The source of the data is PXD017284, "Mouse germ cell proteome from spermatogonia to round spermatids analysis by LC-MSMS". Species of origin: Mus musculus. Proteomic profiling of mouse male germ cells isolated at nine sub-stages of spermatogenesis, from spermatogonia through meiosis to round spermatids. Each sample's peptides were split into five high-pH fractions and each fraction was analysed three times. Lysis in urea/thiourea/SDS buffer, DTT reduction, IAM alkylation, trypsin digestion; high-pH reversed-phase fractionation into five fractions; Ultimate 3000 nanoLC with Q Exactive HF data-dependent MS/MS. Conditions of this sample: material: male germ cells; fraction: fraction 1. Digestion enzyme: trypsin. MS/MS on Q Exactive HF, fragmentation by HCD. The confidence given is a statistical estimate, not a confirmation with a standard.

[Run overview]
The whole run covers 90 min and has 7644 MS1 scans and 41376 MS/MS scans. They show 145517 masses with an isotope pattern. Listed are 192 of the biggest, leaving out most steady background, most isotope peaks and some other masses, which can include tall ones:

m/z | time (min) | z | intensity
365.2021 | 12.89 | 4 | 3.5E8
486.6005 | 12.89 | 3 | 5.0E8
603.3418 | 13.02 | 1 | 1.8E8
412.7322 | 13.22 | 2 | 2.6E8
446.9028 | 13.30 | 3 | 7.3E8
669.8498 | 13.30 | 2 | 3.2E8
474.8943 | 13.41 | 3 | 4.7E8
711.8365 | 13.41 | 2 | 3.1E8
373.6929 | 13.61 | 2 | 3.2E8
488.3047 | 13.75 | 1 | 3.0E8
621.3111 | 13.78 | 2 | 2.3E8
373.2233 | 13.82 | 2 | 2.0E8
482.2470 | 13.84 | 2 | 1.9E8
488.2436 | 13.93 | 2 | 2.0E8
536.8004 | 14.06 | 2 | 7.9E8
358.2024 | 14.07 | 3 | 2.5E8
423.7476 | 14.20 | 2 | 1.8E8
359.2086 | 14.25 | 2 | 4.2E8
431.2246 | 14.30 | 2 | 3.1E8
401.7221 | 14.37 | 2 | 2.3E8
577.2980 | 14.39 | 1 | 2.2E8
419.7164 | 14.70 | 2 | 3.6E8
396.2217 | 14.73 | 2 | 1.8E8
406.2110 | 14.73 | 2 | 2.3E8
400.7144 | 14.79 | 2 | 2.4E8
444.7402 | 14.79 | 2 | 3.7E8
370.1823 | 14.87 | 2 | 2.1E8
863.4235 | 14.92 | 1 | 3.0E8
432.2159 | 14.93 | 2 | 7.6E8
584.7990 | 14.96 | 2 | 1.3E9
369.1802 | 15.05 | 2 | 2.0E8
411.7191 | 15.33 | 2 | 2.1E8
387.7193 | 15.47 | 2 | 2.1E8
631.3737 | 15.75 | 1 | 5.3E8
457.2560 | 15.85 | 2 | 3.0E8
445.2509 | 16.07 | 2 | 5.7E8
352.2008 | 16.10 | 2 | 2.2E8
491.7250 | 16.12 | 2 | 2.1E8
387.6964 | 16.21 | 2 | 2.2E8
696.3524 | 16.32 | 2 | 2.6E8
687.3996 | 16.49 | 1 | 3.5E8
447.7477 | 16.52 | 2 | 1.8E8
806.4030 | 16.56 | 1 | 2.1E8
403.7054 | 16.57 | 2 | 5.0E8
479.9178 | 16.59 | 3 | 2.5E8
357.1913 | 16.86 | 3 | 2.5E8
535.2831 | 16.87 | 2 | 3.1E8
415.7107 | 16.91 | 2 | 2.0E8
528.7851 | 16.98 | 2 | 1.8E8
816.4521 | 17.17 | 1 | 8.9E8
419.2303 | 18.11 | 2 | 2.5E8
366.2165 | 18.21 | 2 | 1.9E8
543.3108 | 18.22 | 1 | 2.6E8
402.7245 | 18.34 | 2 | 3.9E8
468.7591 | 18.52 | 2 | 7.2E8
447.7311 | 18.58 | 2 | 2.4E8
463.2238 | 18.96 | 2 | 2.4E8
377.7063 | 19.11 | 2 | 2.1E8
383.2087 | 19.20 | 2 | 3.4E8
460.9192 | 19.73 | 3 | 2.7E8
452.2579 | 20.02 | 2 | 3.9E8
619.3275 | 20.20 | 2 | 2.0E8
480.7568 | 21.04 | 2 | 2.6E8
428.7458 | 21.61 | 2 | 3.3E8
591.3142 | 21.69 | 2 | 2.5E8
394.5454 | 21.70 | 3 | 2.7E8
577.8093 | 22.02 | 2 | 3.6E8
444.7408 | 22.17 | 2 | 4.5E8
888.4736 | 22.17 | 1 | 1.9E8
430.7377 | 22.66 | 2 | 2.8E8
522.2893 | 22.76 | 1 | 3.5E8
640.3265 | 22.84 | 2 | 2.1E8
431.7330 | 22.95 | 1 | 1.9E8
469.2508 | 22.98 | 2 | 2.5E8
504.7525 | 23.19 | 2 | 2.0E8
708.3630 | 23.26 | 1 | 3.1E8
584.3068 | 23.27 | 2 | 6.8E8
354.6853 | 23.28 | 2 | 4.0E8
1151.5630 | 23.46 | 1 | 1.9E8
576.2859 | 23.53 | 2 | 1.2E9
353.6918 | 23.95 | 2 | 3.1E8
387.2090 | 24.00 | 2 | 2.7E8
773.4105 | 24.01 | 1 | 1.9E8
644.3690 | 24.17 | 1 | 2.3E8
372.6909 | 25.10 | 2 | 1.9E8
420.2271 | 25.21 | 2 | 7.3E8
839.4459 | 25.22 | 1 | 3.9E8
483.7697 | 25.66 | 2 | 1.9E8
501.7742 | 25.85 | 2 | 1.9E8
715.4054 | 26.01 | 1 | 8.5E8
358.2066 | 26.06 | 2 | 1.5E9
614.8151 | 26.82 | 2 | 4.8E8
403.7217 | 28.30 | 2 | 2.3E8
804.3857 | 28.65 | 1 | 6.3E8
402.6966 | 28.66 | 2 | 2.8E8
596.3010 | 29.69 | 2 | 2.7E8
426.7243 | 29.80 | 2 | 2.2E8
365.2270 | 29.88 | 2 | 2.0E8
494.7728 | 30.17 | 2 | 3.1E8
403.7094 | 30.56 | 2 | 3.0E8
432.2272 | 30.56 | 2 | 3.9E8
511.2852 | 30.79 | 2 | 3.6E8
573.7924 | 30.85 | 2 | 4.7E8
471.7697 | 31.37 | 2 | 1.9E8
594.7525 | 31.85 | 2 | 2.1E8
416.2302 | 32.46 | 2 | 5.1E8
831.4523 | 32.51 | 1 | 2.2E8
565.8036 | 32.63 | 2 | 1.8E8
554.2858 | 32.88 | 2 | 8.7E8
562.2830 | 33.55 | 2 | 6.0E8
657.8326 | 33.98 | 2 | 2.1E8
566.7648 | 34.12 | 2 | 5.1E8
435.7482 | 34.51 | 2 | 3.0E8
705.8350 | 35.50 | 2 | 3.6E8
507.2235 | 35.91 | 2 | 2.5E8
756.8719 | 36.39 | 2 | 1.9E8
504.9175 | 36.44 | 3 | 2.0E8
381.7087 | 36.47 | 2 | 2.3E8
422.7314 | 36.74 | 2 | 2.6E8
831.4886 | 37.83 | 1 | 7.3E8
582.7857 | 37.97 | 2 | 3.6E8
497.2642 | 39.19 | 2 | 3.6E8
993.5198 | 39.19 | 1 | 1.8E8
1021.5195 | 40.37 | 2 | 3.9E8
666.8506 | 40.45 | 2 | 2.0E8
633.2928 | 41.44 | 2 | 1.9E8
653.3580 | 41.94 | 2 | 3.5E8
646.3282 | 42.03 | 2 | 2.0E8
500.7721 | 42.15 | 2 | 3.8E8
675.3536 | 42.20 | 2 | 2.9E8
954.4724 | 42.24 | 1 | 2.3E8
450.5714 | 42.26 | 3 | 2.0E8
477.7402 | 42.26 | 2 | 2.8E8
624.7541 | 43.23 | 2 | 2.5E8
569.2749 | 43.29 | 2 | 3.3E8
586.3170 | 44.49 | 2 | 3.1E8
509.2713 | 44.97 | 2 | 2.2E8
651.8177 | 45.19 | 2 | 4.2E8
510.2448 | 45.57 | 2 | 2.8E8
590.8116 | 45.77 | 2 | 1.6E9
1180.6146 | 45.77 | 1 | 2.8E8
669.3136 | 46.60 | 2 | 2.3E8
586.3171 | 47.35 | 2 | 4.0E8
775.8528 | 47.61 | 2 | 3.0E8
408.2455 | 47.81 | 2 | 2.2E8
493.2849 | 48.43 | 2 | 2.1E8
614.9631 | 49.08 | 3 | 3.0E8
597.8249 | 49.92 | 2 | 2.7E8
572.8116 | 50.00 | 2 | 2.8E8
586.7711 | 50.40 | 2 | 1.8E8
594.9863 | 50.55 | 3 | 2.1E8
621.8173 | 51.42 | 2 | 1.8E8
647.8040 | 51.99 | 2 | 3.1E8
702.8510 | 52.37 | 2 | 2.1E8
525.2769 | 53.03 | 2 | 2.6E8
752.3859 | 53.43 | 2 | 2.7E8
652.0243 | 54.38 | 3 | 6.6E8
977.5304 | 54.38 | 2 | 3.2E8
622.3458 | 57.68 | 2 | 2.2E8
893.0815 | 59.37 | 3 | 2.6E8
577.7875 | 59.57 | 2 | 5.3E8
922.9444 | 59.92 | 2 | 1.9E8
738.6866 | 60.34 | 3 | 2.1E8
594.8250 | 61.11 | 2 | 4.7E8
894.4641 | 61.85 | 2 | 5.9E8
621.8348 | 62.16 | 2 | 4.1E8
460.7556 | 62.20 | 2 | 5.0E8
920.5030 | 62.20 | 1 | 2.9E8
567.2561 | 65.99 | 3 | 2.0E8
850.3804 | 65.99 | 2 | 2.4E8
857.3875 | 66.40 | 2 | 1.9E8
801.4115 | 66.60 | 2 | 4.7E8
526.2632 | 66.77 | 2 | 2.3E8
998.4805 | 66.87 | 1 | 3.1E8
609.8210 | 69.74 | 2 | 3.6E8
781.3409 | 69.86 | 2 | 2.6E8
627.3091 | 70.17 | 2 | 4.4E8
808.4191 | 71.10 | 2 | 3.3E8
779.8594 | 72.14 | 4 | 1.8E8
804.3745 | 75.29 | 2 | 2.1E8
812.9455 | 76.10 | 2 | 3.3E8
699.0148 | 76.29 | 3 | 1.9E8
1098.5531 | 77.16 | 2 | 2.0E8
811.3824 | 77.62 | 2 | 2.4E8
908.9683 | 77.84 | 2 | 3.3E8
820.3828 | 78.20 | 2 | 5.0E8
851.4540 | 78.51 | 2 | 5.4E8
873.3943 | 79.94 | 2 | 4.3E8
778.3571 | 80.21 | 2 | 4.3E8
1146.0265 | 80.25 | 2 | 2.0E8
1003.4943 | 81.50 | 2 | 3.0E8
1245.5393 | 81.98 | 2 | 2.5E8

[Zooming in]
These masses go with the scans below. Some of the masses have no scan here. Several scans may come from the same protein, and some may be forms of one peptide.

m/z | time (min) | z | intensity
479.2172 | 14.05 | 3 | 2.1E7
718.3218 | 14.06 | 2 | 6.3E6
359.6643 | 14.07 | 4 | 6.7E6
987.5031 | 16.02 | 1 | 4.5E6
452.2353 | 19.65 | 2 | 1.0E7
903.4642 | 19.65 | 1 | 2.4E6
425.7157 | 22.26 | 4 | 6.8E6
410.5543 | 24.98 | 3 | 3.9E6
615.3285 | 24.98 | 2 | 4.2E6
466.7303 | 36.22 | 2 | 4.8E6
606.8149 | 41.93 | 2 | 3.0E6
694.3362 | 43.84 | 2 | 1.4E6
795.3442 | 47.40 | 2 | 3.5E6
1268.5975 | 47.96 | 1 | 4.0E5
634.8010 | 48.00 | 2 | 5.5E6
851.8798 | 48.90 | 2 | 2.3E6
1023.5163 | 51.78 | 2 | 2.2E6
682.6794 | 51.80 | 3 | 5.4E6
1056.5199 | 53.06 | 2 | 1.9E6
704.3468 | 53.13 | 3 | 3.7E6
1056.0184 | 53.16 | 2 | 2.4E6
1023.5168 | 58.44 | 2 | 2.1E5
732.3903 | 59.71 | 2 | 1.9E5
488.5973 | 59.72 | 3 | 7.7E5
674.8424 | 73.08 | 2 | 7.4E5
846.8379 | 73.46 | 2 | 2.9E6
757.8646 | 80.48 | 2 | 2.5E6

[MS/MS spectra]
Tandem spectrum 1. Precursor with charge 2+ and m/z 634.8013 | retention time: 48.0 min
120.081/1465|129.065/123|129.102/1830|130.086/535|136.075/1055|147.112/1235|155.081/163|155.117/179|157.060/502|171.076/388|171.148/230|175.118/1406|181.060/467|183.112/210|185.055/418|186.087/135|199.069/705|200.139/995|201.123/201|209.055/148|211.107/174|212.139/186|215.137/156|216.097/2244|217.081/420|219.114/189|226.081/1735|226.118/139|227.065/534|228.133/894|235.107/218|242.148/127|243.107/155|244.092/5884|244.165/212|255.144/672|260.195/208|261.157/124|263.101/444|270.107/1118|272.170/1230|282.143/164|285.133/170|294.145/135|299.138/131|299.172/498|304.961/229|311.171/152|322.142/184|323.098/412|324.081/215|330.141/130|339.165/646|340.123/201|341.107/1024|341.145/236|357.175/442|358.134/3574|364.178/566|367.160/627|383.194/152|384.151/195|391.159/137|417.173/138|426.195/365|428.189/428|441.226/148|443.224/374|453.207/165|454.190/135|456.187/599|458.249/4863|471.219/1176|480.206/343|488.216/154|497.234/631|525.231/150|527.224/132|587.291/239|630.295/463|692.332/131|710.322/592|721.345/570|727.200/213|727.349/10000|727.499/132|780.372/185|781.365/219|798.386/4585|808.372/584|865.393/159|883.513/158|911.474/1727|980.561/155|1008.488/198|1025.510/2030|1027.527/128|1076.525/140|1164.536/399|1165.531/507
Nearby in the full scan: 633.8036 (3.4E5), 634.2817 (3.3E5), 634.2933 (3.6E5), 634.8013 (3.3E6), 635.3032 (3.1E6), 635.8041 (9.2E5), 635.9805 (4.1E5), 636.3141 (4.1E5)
Best match: NENLAPGDWPR 99%
Assigned peaks: internal PG at 155.081, y1+ at 175.118, internal NL-CO at 200.139, a2+ at 216.097, b2-H2O+ at 226.081, internal APG at 226.118, b2-NH3+ at 227.065, internal NL at 228.133, b2+ at 244.092, y2-NH3+ at 255.144, internal PGD at 270.107, y2+ at 272.170, internal NLA at 299.172, a3+ at 330.141, internal ENL-H2O at 339.165, b3-H2O+ at 340.123, b3-NH3+ at 341.107, internal APGD at 341.145, internal ENL at 357.175, b3+ at 358.134, y6++ at 364.178, y3-NH3+ at 441.226, a4+ at 443.224, b4-H2O+ at 453.207, b4-NH3+ at 454.190, internal PGDW at 456.187, y3+ at 458.249, b4+ at 471.219, b5-NH3+ at 525.231, y5+ at 630.295, y6-NH3+ at 710.322, y6+ at 727.349, y7-H2O+ at 780.372, y7-NH3+ at 781.365, y7+ at 798.386, y8+ at 911.474, y9-NH3+ at 1008.488, y9+ at 1025.510

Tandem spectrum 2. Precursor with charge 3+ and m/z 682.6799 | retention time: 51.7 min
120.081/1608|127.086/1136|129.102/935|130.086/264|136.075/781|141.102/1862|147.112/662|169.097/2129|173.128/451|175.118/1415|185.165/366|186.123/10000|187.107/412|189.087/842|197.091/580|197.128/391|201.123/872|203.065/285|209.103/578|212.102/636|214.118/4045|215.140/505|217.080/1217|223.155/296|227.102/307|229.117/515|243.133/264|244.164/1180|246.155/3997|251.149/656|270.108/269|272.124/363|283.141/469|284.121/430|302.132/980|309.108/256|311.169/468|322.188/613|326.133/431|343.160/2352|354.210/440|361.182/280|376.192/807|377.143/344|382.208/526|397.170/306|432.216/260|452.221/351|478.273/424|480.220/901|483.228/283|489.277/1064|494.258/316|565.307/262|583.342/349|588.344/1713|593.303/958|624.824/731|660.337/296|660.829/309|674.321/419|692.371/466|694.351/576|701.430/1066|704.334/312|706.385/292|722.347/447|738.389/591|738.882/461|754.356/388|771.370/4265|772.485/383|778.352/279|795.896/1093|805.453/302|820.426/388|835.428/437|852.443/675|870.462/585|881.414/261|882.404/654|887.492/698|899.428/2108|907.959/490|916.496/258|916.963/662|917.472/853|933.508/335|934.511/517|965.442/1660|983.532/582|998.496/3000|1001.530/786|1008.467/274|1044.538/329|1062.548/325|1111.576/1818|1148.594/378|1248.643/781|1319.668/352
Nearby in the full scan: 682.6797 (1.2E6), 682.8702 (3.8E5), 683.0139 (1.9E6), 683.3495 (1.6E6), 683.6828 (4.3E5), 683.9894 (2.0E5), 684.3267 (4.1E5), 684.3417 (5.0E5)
Best match: NVELN[Deamidated]GVAHLVQPNQADAR 95%
Assigned peaks: y1+ at 175.118, a2+ at 186.123, b2-NH3+ at 197.091, internal VE-CO at 201.123, internal AH at 209.103, internal PN at 212.102, b2+ at 214.118, internal EL-CO at 215.140, internal HL-CO at 223.155, internal VE at 229.117, internal EL at 243.133, y2+ at 246.155, internal HL at 251.149, internal N[Deamidated]GV at 272.124, internal AHL at 322.188, b3-NH3+ at 326.133, b3+ at 343.160, y3+ at 361.182, y4+ at 432.216, internal HLVQ at 478.273, b11-H2O++ at 565.307, y11++ at 624.824, y12++ at 660.337, y6+ at 674.321, y14++ at 738.389, y7+ at 771.370, y15++ at 795.896, y16++ at 852.443, y8-H2O+ at 881.414, y8-NH3+ at 882.404, y8+ at 899.428, y17-H2O++ at 907.959, y17++ at 916.963, y17++ isotope at 917.472, y9+ at 998.496, y10+ at 1111.576, y11+ at 1248.643, y12+ at 1319.668

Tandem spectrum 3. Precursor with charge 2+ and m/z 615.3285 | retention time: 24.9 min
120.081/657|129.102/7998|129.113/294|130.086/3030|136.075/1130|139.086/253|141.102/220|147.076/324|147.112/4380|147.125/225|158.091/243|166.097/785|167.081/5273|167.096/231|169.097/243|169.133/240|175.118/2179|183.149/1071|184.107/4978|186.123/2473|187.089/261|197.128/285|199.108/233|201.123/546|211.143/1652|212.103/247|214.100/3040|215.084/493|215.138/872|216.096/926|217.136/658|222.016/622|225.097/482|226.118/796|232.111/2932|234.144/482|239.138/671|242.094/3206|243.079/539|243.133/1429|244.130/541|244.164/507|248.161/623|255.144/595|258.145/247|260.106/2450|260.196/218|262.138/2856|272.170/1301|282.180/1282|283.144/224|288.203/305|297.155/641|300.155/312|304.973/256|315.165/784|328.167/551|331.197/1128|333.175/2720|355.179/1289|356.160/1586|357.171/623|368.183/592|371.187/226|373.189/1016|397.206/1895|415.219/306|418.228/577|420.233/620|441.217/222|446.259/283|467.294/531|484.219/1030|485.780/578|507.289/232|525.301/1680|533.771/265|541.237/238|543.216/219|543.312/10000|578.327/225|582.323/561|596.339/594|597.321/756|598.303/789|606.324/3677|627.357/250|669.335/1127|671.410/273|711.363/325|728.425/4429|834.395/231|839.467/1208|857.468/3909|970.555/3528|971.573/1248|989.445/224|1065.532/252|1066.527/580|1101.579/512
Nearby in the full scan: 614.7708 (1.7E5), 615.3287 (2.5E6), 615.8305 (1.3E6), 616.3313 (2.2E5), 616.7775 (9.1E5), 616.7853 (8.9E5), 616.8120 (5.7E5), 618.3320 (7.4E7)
Best match: QMLEGKPLADK 99%
Assigned peaks: y1-H2O+ at 129.102, y1-NH3+ at 130.086, y1+ at 147.112, internal PL-CO at 183.149, internal GK at 186.123, internal PL at 211.143, internal LE-CO at 215.138, a2+ at 232.111, b2-H2O+ at 242.094, b2-NH3+ at 243.079, internal LE at 243.133, y2-H2O+ at 244.130, b2+ at 260.106, y2+ at 262.138, internal PLA at 282.180, internal LEG at 300.155, y3-H2O+ at 315.165, y3+ at 333.175, b3-H2O+ at 355.179, b3-NH3+ at 356.160, b3+ at 373.189, internal PLAD at 397.206, y8-H2O++ at 420.233, y4+ at 446.259, b4-H2O+ at 484.219, y9++ at 485.780, y5-H2O+ at 525.301, b5-H2O+ at 541.237, y5+ at 543.312, parent-H2O++ at 606.324, b6-H2O+ at 669.335, y6+ at 671.410, y7+ at 728.425, y8+ at 857.468, y9+ at 970.555, b10-H2O+ at 1065.532, b10-NH3+ at 1066.527

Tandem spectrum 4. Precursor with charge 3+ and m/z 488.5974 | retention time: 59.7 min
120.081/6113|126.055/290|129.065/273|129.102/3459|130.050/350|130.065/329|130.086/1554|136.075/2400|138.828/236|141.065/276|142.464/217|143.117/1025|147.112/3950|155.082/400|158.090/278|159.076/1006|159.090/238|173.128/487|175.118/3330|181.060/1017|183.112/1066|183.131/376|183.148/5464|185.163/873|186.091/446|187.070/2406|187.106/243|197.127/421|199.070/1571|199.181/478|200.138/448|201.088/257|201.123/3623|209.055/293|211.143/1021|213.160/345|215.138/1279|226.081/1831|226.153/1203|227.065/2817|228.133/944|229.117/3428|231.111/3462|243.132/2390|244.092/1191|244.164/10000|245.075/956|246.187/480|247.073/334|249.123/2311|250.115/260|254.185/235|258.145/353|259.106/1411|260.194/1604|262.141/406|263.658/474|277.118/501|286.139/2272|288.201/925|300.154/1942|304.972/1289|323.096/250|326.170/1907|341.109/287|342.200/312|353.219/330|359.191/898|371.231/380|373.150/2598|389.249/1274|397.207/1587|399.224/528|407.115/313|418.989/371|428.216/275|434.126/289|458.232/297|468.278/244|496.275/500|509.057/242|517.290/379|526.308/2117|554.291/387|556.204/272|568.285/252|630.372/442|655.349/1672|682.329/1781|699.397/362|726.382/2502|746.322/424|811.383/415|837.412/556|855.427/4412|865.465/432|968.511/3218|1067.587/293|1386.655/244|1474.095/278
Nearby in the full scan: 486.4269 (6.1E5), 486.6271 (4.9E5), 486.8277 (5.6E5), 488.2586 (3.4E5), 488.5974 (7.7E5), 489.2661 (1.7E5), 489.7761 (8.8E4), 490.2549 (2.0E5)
Best match: PLDAVIEAEHTLR 99%
Assigned peaks: y1-NH3+ at 158.090, y1+ at 175.118, a2+ at 183.148, b2+ at 211.143, y4++ at 263.658, internal DAV at 286.139, y2+ at 288.201, internal LDA at 300.154, b3+ at 326.170, internal VIE at 342.200, y3+ at 389.249, b4+ at 397.207, internal LDAV at 399.224, y7++ at 428.216, a5+ at 468.278, b5+ at 496.275, y4+ at 526.308, y5+ at 655.349, y6+ at 726.382, y7-H2O+ at 837.412, y7+ at 855.427, y8+ at 968.511, y9+ at 1067.587

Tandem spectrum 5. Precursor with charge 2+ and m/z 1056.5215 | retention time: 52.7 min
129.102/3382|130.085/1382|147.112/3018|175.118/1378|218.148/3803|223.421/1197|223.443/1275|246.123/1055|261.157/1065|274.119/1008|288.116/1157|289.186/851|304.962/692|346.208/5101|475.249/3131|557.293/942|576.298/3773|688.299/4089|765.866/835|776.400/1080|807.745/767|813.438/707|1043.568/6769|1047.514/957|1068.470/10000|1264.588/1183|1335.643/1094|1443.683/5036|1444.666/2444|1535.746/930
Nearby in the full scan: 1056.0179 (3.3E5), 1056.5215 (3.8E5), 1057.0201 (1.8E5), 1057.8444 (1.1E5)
Best match: SWEERPPADPVATVTEGAAK selected as M+1 99%
Assigned peaks: y1-H2O+ at 129.102, y1-NH3+ at 130.085, y1+ at 147.112, y2+ at 218.148, a2+ at 246.123, b2+ at 274.119, internal TEG at 288.116, y3+ at 289.186, y4+ at 346.208, y5+ at 475.249, y6+ at 576.298, b5+ at 688.299, y11+ at 1043.568, parent-NH3++ at 1047.514, b9+ at 1068.470, b11+ at 1264.588, b12+ at 1335.643, b14+ at 1535.746

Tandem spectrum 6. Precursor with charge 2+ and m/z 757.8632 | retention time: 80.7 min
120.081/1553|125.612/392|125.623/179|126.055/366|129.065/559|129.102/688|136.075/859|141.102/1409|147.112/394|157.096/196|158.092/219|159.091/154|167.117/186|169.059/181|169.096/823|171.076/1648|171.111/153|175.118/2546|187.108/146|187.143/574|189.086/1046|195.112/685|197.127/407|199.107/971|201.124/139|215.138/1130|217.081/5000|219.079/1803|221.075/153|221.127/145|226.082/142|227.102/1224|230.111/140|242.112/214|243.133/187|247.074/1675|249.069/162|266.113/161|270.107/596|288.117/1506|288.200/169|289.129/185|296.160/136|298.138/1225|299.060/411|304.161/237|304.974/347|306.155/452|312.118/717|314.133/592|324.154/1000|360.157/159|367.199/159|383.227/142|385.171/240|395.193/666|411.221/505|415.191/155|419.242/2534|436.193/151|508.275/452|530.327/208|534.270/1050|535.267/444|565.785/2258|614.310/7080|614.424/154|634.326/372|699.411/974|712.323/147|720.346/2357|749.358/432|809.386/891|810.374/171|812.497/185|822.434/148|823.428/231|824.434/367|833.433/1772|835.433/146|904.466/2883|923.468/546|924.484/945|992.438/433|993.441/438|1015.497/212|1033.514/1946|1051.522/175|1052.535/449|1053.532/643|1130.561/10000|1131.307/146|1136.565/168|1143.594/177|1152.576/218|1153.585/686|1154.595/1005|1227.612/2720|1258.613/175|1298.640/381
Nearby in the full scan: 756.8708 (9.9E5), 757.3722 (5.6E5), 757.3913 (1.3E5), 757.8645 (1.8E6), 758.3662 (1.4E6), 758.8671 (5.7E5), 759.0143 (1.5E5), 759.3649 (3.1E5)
Best match: TDAPPEALWDIMR 99%
Assigned peaks: internal AP-CO at 141.102, y1-NH3+ at 158.092, immonium W at 159.091, internal PP-CO at 167.117, internal AP at 169.096, y1+ at 175.118, a2+ at 189.086, internal PP at 195.112, internal PE-CO at 199.107, b2+ at 217.081, internal PE at 227.102, b3-H2O+ at 270.107, b3+ at 288.117, y2-NH3+ at 289.129, internal PEA at 298.138, y2+ at 306.155, internal PPE at 324.154, internal DIM at 360.157, b4+ at 385.171, internal APPE at 395.193, internal PEAL at 411.221, y3+ at 419.242, internal PPEAL at 508.275, y4+ at 534.270, y9++ at 565.785, y10++ at 614.310, internal PEALWD at 712.323, y5+ at 720.346, parent-NH3++ at 749.358, y6+ at 833.433, y7+ at 904.466, y8-H2O+ at 1015.497, y8+ at 1033.514, y9+ at 1130.561, y10+ at 1227.612, y11+ at 1298.640

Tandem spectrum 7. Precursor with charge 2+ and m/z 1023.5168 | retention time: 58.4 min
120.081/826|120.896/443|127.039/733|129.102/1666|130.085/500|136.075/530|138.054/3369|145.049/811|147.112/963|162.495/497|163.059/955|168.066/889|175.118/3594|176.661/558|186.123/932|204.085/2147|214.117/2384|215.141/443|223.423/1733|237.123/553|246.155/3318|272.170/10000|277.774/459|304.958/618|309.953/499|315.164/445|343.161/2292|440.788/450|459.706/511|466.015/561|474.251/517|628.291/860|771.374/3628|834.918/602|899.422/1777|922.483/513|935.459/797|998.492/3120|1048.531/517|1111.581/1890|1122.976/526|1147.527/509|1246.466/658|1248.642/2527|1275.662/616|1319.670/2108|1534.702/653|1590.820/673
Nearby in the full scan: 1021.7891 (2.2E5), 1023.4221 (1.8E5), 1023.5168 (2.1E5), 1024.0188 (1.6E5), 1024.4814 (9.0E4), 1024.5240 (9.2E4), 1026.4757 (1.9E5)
The same neutral mass as scan 2, in a different charge state, but 7 min later. The peaks in common include scan 2's y1+, y2+, y7+, y8+, y9+, y10+, y11+ and y12+.
Best match: NVELN[Deamidated]GVAHLVQPNQADAR 95%
Assigned peaks: y1+ at 175.118, a2+ at 186.123, b2+ at 214.117, y2+ at 246.155, a3+ at 315.164, b3+ at 343.161, b6+ at 628.291, y7+ at 771.374, b16-NH3++ at 834.918, y8+ at 899.422, b9+ at 935.459, y9+ at 998.492, b10+ at 1048.531, y10+ at 1111.581, y11+ at 1248.642, b12+ at 1275.662, y12+ at 1319.670, y15+ at 1590.820

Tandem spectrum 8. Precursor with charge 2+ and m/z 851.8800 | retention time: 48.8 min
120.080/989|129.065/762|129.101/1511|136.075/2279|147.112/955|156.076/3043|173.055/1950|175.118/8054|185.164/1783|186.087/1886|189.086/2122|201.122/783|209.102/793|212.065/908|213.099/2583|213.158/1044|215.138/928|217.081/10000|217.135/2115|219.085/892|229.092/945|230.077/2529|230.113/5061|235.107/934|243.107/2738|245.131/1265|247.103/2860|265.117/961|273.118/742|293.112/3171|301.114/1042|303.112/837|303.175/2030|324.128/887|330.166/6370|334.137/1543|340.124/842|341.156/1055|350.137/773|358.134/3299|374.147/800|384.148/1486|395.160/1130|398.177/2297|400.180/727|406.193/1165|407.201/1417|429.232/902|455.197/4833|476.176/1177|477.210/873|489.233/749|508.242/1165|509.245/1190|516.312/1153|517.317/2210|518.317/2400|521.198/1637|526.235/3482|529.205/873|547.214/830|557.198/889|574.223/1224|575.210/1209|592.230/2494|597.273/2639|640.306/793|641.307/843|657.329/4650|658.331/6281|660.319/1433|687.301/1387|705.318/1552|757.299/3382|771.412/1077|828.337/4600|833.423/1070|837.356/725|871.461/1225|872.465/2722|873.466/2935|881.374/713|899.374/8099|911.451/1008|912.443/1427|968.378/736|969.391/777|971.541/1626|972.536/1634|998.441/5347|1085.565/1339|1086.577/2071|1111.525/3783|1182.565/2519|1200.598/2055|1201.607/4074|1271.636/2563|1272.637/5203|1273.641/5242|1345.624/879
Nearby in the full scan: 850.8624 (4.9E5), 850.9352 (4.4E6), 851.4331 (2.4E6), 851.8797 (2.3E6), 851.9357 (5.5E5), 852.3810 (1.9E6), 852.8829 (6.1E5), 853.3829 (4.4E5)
Best match: DGGQYALVAAC[Carbamidomethyl]AAGGQGH 99%
Assigned peaks: immonium Y at 136.075, y1+ at 156.076, b2+ at 173.055, internal AGG at 186.087, b3-H2O+ at 212.065, y2+ at 213.099, b3+ at 230.077, internal GGQ at 243.107, internal AAC[Carbamidomethyl] at 303.112, y3-NH3+ at 324.128, b4-H2O+ at 340.124, y3+ at 341.156, b4+ at 358.134, internal AAC[Carbamidomethyl]A at 374.147, y4+ at 398.177, y5+ at 455.197, b5+ at 521.198, y6+ at 526.235, b6-H2O+ at 574.223, b6-NH3+ at 575.210, b6+ at 592.230, y7+ at 597.273, b7-H2O+ at 687.301, b7+ at 705.318, y8+ at 757.299, y9+ at 828.337, y10+ at 899.374, y11+ at 998.441, y12+ at 1111.525, y13+ at 1182.565, y14+ at 1345.624

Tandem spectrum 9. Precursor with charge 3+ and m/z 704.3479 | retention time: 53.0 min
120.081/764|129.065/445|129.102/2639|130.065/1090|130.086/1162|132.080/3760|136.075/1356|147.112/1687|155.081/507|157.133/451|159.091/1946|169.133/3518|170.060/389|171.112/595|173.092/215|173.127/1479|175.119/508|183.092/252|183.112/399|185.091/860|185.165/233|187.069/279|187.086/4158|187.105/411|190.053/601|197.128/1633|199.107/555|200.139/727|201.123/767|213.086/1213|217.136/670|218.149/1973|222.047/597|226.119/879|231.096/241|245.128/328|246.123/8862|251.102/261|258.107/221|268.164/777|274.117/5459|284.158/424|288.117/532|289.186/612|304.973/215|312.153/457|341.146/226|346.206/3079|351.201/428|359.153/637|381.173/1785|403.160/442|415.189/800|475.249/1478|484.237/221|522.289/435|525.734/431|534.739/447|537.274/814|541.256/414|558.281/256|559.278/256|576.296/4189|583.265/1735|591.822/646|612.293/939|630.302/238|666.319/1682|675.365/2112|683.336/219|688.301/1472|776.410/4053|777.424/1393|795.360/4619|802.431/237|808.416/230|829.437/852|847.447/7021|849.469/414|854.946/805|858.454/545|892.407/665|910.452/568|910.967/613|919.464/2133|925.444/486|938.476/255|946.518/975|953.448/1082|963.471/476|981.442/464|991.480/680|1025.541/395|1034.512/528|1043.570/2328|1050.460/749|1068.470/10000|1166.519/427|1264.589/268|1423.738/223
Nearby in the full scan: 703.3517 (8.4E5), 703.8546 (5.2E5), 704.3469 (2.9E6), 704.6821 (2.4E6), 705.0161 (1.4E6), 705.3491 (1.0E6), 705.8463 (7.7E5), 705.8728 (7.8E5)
Best match: SWEERPPADPVATVTEGAAK 99%
Assigned peaks: internal GA at 129.065, y1-H2O+ at 129.102, y1-NH3+ at 130.086, y1+ at 147.112, internal AT-H2O at 155.081, immonium W at 159.091, internal PV-CO at 169.133, internal VA at 171.112, internal AT at 173.092, internal DP-CO at 185.091, internal AD at 187.069, internal PV at 197.128, y2-H2O+ at 200.139, y2-NH3+ at 201.123, internal DP at 213.086, y2+ at 218.149, internal TE at 231.096, a2+ at 246.123, internal EGA at 258.107, internal PVA at 268.164, b2+ at 274.117, internal TEG at 288.117, y3+ at 289.186, internal DPV at 312.153, y4+ at 346.206, internal TEGA at 359.153, internal PPAD at 381.173, b3+ at 403.160, internal EER at 415.189, y5+ at 475.249, y11++ at 522.289, b9-H2O++ at 525.734, b9++ at 534.739, y6-H2O+ at 558.281, y6+ at 576.296, b10++ at 583.265, y7+ at 675.365, b5+ at 688.301, y8+ at 776.410, y9-H2O+ at 829.437, y9+ at 847.447, y17++ at 854.946, y18-H2O++ at 910.452, y18++ at 919.464, a8+ at 925.444, y10+ at 946.518, b8+ at 953.448, y11+ at 1043.570, b9-H2O+ at 1050.460, b9+ at 1068.470, b11+ at 1264.589, y15+ at 1423.738

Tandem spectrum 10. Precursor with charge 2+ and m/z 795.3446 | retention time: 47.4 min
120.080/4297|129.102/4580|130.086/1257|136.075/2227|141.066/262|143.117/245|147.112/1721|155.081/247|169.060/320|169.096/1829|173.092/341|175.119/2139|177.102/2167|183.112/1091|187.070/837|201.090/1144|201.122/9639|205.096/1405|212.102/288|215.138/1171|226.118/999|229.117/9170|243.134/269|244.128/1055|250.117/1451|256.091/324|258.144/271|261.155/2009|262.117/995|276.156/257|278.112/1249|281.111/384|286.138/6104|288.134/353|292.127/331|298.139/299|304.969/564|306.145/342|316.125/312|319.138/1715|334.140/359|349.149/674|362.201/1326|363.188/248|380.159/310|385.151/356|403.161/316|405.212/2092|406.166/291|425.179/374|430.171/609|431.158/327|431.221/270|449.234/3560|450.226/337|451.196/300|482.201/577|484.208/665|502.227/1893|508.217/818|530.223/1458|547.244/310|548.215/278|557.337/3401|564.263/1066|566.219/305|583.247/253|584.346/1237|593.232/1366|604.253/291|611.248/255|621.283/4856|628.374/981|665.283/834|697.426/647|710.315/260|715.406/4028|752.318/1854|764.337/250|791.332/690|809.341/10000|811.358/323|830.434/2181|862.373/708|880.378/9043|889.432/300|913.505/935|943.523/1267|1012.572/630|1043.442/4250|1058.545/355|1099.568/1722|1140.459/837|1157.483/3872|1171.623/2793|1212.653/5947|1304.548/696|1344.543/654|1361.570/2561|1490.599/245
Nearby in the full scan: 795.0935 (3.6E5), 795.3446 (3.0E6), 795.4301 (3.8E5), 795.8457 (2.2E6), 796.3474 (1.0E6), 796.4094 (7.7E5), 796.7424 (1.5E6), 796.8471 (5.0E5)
Best match: VEGFNYAGMGN[Deamidated]STNK 99%
Assigned peaks: immonium F at 120.080, y1-H2O+ at 129.102, y1-NH3+ at 130.086, immonium Y at 136.075, y1+ at 147.112, internal EG-H2O at 169.060, internal GF-CO at 177.102, internal EG at 187.070, a2+ at 201.122, internal GF at 205.096, b2+ at 229.117, y2-NH3+ at 244.128, internal NY-CO at 250.117, a3+ at 258.144, y2+ at 261.155, internal FN at 262.117, internal NY at 278.112, b3+ at 286.138, internal YAG at 292.127, internal EGF-H2O at 316.125, internal GFN at 319.138, internal EGF at 334.140, internal NYA at 349.149, y3+ at 362.201, internal FNY at 425.179, y4-H2O+ at 431.221, y4+ at 449.234, internal GFNY at 482.201, b5-NH3+ at 530.223, b5+ at 547.244, y5+ at 564.263, y6-NH3+ at 604.253, y6+ at 621.283, b6+ at 710.315, y7+ at 752.318, y8-H2O+ at 791.332, y8+ at 809.341, y9-H2O+ at 862.373, y9+ at 880.378, y10+ at 1043.442, y11-NH3+ at 1140.459, y11+ at 1157.483, y12+ at 1304.548, y13-NH3+ at 1344.543, y13+ at 1361.570

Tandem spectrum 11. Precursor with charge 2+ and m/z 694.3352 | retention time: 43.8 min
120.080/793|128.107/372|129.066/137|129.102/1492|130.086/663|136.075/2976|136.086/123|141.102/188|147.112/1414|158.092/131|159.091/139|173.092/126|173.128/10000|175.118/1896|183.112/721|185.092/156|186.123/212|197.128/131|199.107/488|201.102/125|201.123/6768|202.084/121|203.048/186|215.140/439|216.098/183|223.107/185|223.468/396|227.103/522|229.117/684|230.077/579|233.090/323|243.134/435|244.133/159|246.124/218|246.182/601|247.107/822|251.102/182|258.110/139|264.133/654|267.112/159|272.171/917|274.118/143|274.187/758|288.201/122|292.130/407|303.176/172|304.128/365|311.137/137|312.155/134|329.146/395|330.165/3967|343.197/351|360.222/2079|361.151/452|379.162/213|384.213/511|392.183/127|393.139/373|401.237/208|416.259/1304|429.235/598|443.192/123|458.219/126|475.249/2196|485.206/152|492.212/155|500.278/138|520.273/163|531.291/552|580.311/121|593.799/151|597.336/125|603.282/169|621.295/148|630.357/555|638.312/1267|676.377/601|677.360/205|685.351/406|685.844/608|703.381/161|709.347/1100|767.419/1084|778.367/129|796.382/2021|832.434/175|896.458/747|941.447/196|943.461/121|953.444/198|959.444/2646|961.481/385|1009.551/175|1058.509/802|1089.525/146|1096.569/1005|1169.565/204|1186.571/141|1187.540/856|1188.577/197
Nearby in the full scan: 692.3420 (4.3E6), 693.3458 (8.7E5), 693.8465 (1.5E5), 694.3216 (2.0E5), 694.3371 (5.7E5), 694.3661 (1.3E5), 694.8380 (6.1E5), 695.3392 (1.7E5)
Best match: SIEVYSAYN[Deamidated]NVK 98%
Assigned peaks: y1-H2O+ at 129.102, y1-NH3+ at 130.086, immonium Y at 136.075, y1+ at 147.112, a2+ at 173.128, b2-H2O+ at 183.112, b2+ at 201.123, internal IE-CO at 215.140, internal YS-CO at 223.107, internal EV at 229.117, internal N[Deamidated]N at 230.077, internal YS-H2O at 233.090, internal IE at 243.134, y2+ at 246.182, internal YS at 251.102, b3-H2O+ at 312.155, internal N[Deamidated]NV at 329.146, b3+ at 330.165, y3-NH3+ at 343.197, y3+ at 360.222, internal EVY at 392.183, internal YN[Deamidated]N at 393.139, a4+ at 401.237, b4+ at 429.235, y4-NH3+ at 458.219, y4+ at 475.249, y5+ at 638.312, y6+ at 709.347, y7-H2O+ at 778.367, y7+ at 796.382, y8+ at 959.444, y9+ at 1058.509

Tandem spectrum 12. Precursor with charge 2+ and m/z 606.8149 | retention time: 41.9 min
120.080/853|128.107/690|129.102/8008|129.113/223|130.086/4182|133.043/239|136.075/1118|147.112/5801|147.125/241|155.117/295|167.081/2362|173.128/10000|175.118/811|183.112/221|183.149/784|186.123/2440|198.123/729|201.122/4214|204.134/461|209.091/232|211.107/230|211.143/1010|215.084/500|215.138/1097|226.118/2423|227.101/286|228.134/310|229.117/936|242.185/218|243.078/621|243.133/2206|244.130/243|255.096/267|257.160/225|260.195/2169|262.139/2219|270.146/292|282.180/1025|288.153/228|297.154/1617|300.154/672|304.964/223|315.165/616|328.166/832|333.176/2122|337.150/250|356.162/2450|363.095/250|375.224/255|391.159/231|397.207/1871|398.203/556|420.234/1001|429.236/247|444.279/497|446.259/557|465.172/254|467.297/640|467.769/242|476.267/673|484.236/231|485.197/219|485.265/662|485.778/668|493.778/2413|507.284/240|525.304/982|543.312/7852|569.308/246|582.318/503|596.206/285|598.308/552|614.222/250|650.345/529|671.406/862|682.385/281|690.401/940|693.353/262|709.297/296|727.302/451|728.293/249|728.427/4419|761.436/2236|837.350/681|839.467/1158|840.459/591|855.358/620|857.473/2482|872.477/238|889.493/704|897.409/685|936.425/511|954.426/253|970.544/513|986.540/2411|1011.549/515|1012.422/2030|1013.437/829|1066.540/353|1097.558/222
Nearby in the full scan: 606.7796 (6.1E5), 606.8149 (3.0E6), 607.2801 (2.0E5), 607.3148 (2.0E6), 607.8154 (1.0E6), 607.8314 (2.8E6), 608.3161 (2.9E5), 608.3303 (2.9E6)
Compared with scan 3, the neutral mass is about 17.03 Da lighter. Shared peaks include scan 3's y3+, y4+, y5+, y6+, y7+, y8+, y9+ and y9++. Shifted by that mass: scan 3's b2+ to 243.078, b3+ to 356.162.
Best match: [Gln->pyro-Glu]-QMLEGKPLADK 99%
Assigned peaks: y1-H2O+ at 129.102, y1-NH3+ at 130.086, y1+ at 147.112, a2+ at 215.084, b2+ at 243.078, y2-H2O+ at 244.130, y2+ at 262.139, internal PLA at 282.180, internal LEG at 300.154, y3-H2O+ at 315.165, a3+ at 328.166, y3+ at 333.176, b3+ at 356.162, internal PLAD at 397.207, y8-H2O++ at 420.234, y8++ at 429.236, y4+ at 446.259, y9++ at 485.778, y5-H2O+ at 525.304, y5+ at 543.312, parent-NH3++ at 598.308, y6+ at 671.406, y7+ at 728.427, y8+ at 857.473, y9+ at 970.544

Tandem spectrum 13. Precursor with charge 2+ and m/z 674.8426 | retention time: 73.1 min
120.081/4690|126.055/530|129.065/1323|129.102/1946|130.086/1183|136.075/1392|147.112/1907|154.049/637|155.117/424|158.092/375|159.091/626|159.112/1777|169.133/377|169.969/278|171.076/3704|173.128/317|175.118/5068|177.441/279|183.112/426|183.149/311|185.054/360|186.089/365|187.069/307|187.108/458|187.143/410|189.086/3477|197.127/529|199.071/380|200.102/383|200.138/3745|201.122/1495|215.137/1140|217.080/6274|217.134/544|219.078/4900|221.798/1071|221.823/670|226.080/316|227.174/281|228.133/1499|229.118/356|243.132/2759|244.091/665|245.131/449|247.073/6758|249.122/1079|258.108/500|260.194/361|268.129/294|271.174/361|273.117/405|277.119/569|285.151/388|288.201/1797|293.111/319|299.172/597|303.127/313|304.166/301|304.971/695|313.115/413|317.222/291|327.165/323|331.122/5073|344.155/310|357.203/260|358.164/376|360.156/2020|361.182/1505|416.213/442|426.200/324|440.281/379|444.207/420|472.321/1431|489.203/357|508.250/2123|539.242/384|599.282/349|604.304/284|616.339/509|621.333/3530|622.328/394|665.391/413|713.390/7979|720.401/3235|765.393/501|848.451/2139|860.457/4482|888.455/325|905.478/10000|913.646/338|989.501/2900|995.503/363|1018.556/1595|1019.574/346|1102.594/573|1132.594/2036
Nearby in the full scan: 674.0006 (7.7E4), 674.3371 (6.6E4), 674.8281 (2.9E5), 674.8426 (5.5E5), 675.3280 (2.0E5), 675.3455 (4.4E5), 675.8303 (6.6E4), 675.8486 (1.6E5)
Best match: SENLGQVLFGER 99%
Assigned peaks: immonium F at 120.081, y1-NH3+ at 158.092, y1+ at 175.118, internal GE at 187.069, a2+ at 189.086, b2-H2O+ at 199.071, internal NL-CO at 200.138, b2+ at 217.080, internal EN-H2O at 226.080, internal NL at 228.133, internal EN at 244.091, internal LGQ at 299.172, a3+ at 303.127, b3-H2O+ at 313.115, b3+ at 331.122, y3-NH3+ at 344.155, y3+ at 361.182, y7-NH3++ at 416.213, b4-H2O+ at 426.200, b4+ at 444.207, y4+ at 508.250, y5-NH3+ at 604.304, y5+ at 621.333, y11-H2O++ at 622.328, y6+ at 720.401, y7+ at 848.451, y8-NH3+ at 888.455, y8+ at 905.478, y9+ at 1018.556, y10+ at 1132.594

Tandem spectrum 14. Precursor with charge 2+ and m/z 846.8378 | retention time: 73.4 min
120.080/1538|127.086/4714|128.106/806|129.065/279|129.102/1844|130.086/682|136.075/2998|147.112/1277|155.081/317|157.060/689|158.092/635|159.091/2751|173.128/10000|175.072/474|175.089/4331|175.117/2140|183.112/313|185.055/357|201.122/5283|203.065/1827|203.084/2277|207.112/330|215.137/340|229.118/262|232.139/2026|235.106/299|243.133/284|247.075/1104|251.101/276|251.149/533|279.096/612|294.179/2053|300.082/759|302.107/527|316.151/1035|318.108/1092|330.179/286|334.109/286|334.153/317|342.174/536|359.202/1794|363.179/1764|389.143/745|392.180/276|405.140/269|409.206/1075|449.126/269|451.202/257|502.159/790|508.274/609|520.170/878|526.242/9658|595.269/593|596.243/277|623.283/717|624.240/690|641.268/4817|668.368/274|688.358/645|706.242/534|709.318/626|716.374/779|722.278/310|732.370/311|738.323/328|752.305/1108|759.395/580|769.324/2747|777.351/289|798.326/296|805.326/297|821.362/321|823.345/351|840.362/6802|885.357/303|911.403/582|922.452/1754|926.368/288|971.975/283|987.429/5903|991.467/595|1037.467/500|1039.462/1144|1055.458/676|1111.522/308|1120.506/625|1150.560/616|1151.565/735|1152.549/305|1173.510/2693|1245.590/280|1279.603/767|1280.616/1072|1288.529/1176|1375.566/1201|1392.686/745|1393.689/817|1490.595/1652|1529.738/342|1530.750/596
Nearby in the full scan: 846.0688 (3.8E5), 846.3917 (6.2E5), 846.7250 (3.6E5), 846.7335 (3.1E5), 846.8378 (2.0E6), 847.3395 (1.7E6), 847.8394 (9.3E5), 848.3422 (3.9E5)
Best match: AMDSDWFAQN[Deamidated]YMGR 99%
Assigned peaks: immonium F at 120.080, immonium Y at 136.075, y1-NH3+ at 158.092, immonium W at 159.091, internal DS-CO at 175.072, a2+ at 175.089, y1+ at 175.117, internal DS-H2O at 185.055, internal DS at 203.065, b2+ at 203.084, y2+ at 232.139, internal MD at 247.075, internal N[Deamidated]Y-CO at 251.101, internal N[Deamidated]Y at 279.096, b3+ at 318.108, internal WF at 334.153, y3+ at 363.179, internal SDW at 389.143, b4+ at 405.140, b5-H2O+ at 502.159, b5+ at 520.170, y4+ at 526.242, y5-NH3+ at 624.240, y5+ at 641.268, b6+ at 706.242, y6-NH3+ at 752.305, y6+ at 769.324, y7-NH3+ at 823.345, y7+ at 840.362, y8+ at 987.429, y9+ at 1173.510, y10+ at 1288.529, y11+ at 1375.566, y12+ at 1490.595

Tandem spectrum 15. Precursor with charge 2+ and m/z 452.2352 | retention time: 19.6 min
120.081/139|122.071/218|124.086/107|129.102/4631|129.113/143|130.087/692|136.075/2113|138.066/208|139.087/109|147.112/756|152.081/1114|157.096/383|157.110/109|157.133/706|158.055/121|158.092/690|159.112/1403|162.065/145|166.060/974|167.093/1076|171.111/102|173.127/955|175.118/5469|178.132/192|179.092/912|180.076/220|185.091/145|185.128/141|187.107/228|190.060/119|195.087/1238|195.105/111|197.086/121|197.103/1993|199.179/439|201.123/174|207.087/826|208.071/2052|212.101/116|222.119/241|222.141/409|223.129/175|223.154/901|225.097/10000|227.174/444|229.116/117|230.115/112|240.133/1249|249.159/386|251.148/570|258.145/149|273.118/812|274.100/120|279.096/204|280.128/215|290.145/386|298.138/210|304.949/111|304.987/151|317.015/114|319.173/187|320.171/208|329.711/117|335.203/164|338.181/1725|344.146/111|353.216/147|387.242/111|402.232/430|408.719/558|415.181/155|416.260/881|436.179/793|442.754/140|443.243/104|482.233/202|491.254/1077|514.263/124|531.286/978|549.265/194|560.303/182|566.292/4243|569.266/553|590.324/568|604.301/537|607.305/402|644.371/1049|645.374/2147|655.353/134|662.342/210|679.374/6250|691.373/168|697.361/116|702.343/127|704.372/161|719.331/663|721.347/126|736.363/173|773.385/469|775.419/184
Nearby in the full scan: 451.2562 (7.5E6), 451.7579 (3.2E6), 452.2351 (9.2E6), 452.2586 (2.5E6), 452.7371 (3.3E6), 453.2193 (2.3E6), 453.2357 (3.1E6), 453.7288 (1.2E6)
Best match: SHILYDR 99%
Assigned peaks: immonium R at 129.113, immonium Y at 136.075, y1-H2O+ at 157.110, y1-NH3+ at 158.092, y1+ at 175.118, a2+ at 197.103, internal IL-CO at 199.179, b2-H2O+ at 207.087, internal HI-CO at 223.154, b2+ at 225.097, internal IL at 227.174, internal HI at 251.148, y2-NH3+ at 273.118, internal YD at 279.096, y2+ at 290.145, b3-H2O+ at 320.171, b3+ at 338.181, y6++ at 408.719, y3-NH3+ at 436.179, y4-NH3+ at 549.265, y4+ at 566.292, y5-NH3+ at 662.342, y5+ at 679.374

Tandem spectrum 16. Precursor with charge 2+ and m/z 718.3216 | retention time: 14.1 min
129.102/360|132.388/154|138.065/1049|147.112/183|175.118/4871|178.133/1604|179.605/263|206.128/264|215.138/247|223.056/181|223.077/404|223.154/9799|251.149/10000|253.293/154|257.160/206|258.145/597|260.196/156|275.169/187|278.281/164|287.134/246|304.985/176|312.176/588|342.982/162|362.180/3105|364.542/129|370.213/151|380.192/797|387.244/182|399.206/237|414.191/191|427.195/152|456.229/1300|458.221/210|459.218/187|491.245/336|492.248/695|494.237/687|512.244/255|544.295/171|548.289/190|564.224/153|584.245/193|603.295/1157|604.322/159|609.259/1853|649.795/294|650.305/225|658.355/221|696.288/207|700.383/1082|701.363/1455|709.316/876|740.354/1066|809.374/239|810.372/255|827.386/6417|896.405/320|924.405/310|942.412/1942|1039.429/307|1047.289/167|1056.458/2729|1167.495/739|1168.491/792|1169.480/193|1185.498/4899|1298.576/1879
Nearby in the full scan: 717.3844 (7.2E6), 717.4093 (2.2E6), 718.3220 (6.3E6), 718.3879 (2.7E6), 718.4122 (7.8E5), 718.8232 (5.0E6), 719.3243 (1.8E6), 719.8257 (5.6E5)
Best match: HLENN[Deamidated]SHFGSHR 99%
Assigned peaks: y1+ at 175.118, a2+ at 223.154, b2+ at 251.149, y2+ at 312.176, b3-H2O+ at 362.180, b3+ at 380.192, y3+ at 399.206, y7++ at 414.191, y4+ at 456.229, b4+ at 494.237, y10-H2O++ at 584.245, y5+ at 603.295, b5+ at 609.259, y11++ at 649.795, b6+ at 696.288, parent-H2O++ at 709.316, y6+ at 740.354, y7-H2O+ at 809.374, y7+ at 827.386, y8-H2O+ at 924.405, y8+ at 942.412, y9-NH3+ at 1039.429, y9+ at 1056.458, y10-H2O+ at 1167.495, y10-H2O+ isotope at 1168.491, y10+ at 1185.498, y11+ at 1298.576

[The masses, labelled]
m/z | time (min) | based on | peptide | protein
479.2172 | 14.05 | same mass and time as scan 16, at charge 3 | HLENN[Deamidated]SHFGSHR | Dhx9
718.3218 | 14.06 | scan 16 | HLENN[Deamidated]SHFGSHR | Dhx9
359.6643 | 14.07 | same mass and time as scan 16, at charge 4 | HLENN[Deamidated]SHFGSHR | Dhx9
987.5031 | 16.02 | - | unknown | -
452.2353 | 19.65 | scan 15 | SHILYDR | Wrnip1
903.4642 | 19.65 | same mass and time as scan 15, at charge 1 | SHILYDR | Wrnip1
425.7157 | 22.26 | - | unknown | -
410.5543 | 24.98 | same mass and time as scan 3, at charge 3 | QMLEGKPLADK | Wrnip1
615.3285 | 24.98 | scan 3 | QMLEGKPLADK | Wrnip1
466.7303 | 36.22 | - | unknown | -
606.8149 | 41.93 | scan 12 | [Gln->pyro-Glu]-QMLEGKPLADK | Wrnip1
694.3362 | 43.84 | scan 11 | SIEVYSAYN[Deamidated]NVK | Wrnip1
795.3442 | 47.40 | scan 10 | VEGFNYAGMGN[Deamidated]STNK | Dhx9
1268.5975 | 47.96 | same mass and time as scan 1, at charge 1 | NENLAPGDWPR | Trmt1
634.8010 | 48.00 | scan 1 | NENLAPGDWPR | Trmt1
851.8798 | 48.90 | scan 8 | DGGQYALVAAC[Carbamidomethyl]AAGGQGH | Hadhb
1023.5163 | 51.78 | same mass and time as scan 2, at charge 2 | NVELN[Deamidated]GVAHLVQPNQADAR | Trmt1
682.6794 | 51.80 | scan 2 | NVELN[Deamidated]GVAHLVQPNQADAR | Trmt1
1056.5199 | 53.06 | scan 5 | SWEERPPADPVATVTEGAAK selected as M+1 | Trmt1
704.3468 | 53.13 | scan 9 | SWEERPPADPVATVTEGAAK | Trmt1
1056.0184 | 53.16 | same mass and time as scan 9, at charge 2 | SWEERPPADPVATVTEGAAK | Trmt1
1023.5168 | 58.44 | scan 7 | NVELN[Deamidated]GVAHLVQPNQADAR | Trmt1
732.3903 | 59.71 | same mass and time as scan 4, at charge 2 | PLDAVIEAEHTLR | a variant or close relative of Dhx9
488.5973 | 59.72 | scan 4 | PLDAVIEAEHTLR | a variant or close relative of Dhx9
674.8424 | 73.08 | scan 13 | SENLGQVLFGER | Tm9sf2
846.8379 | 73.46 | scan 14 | AMDSDWFAQN[Deamidated]YMGR | Hadhb
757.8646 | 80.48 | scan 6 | TDAPPEALWDIMR | Trmt1

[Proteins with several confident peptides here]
- Scans 1, 2, 5, 6, 7 and 9: 4 peptides of tRNA (guanine(26)-N(2))-dimethyltransferase (Trmt1, Q3TX08). These scans cover residues 45-64, 131-141, 195-213 and 487-499 of its 663 residues.
- Scans 3, 11, 12 and 15: 3 peptides of ATPase WRNIP1 (Wrnip1, Q91XU0). These scans cover residues 215-225, 483-489 and 585-596 of its 660 residues.
- Scans 4, 10 and 16: 3 peptides of ATP-dependent RNA helicase A (Dhx9, O70133) or of its close relatives.
- Scans 8 and 14: 2 peptides of Trifunctional enzyme subunit beta, mitochondrial (Hadhb, Q99JY0). These scans cover residues 393-406 and 449-466 of its 475 residues.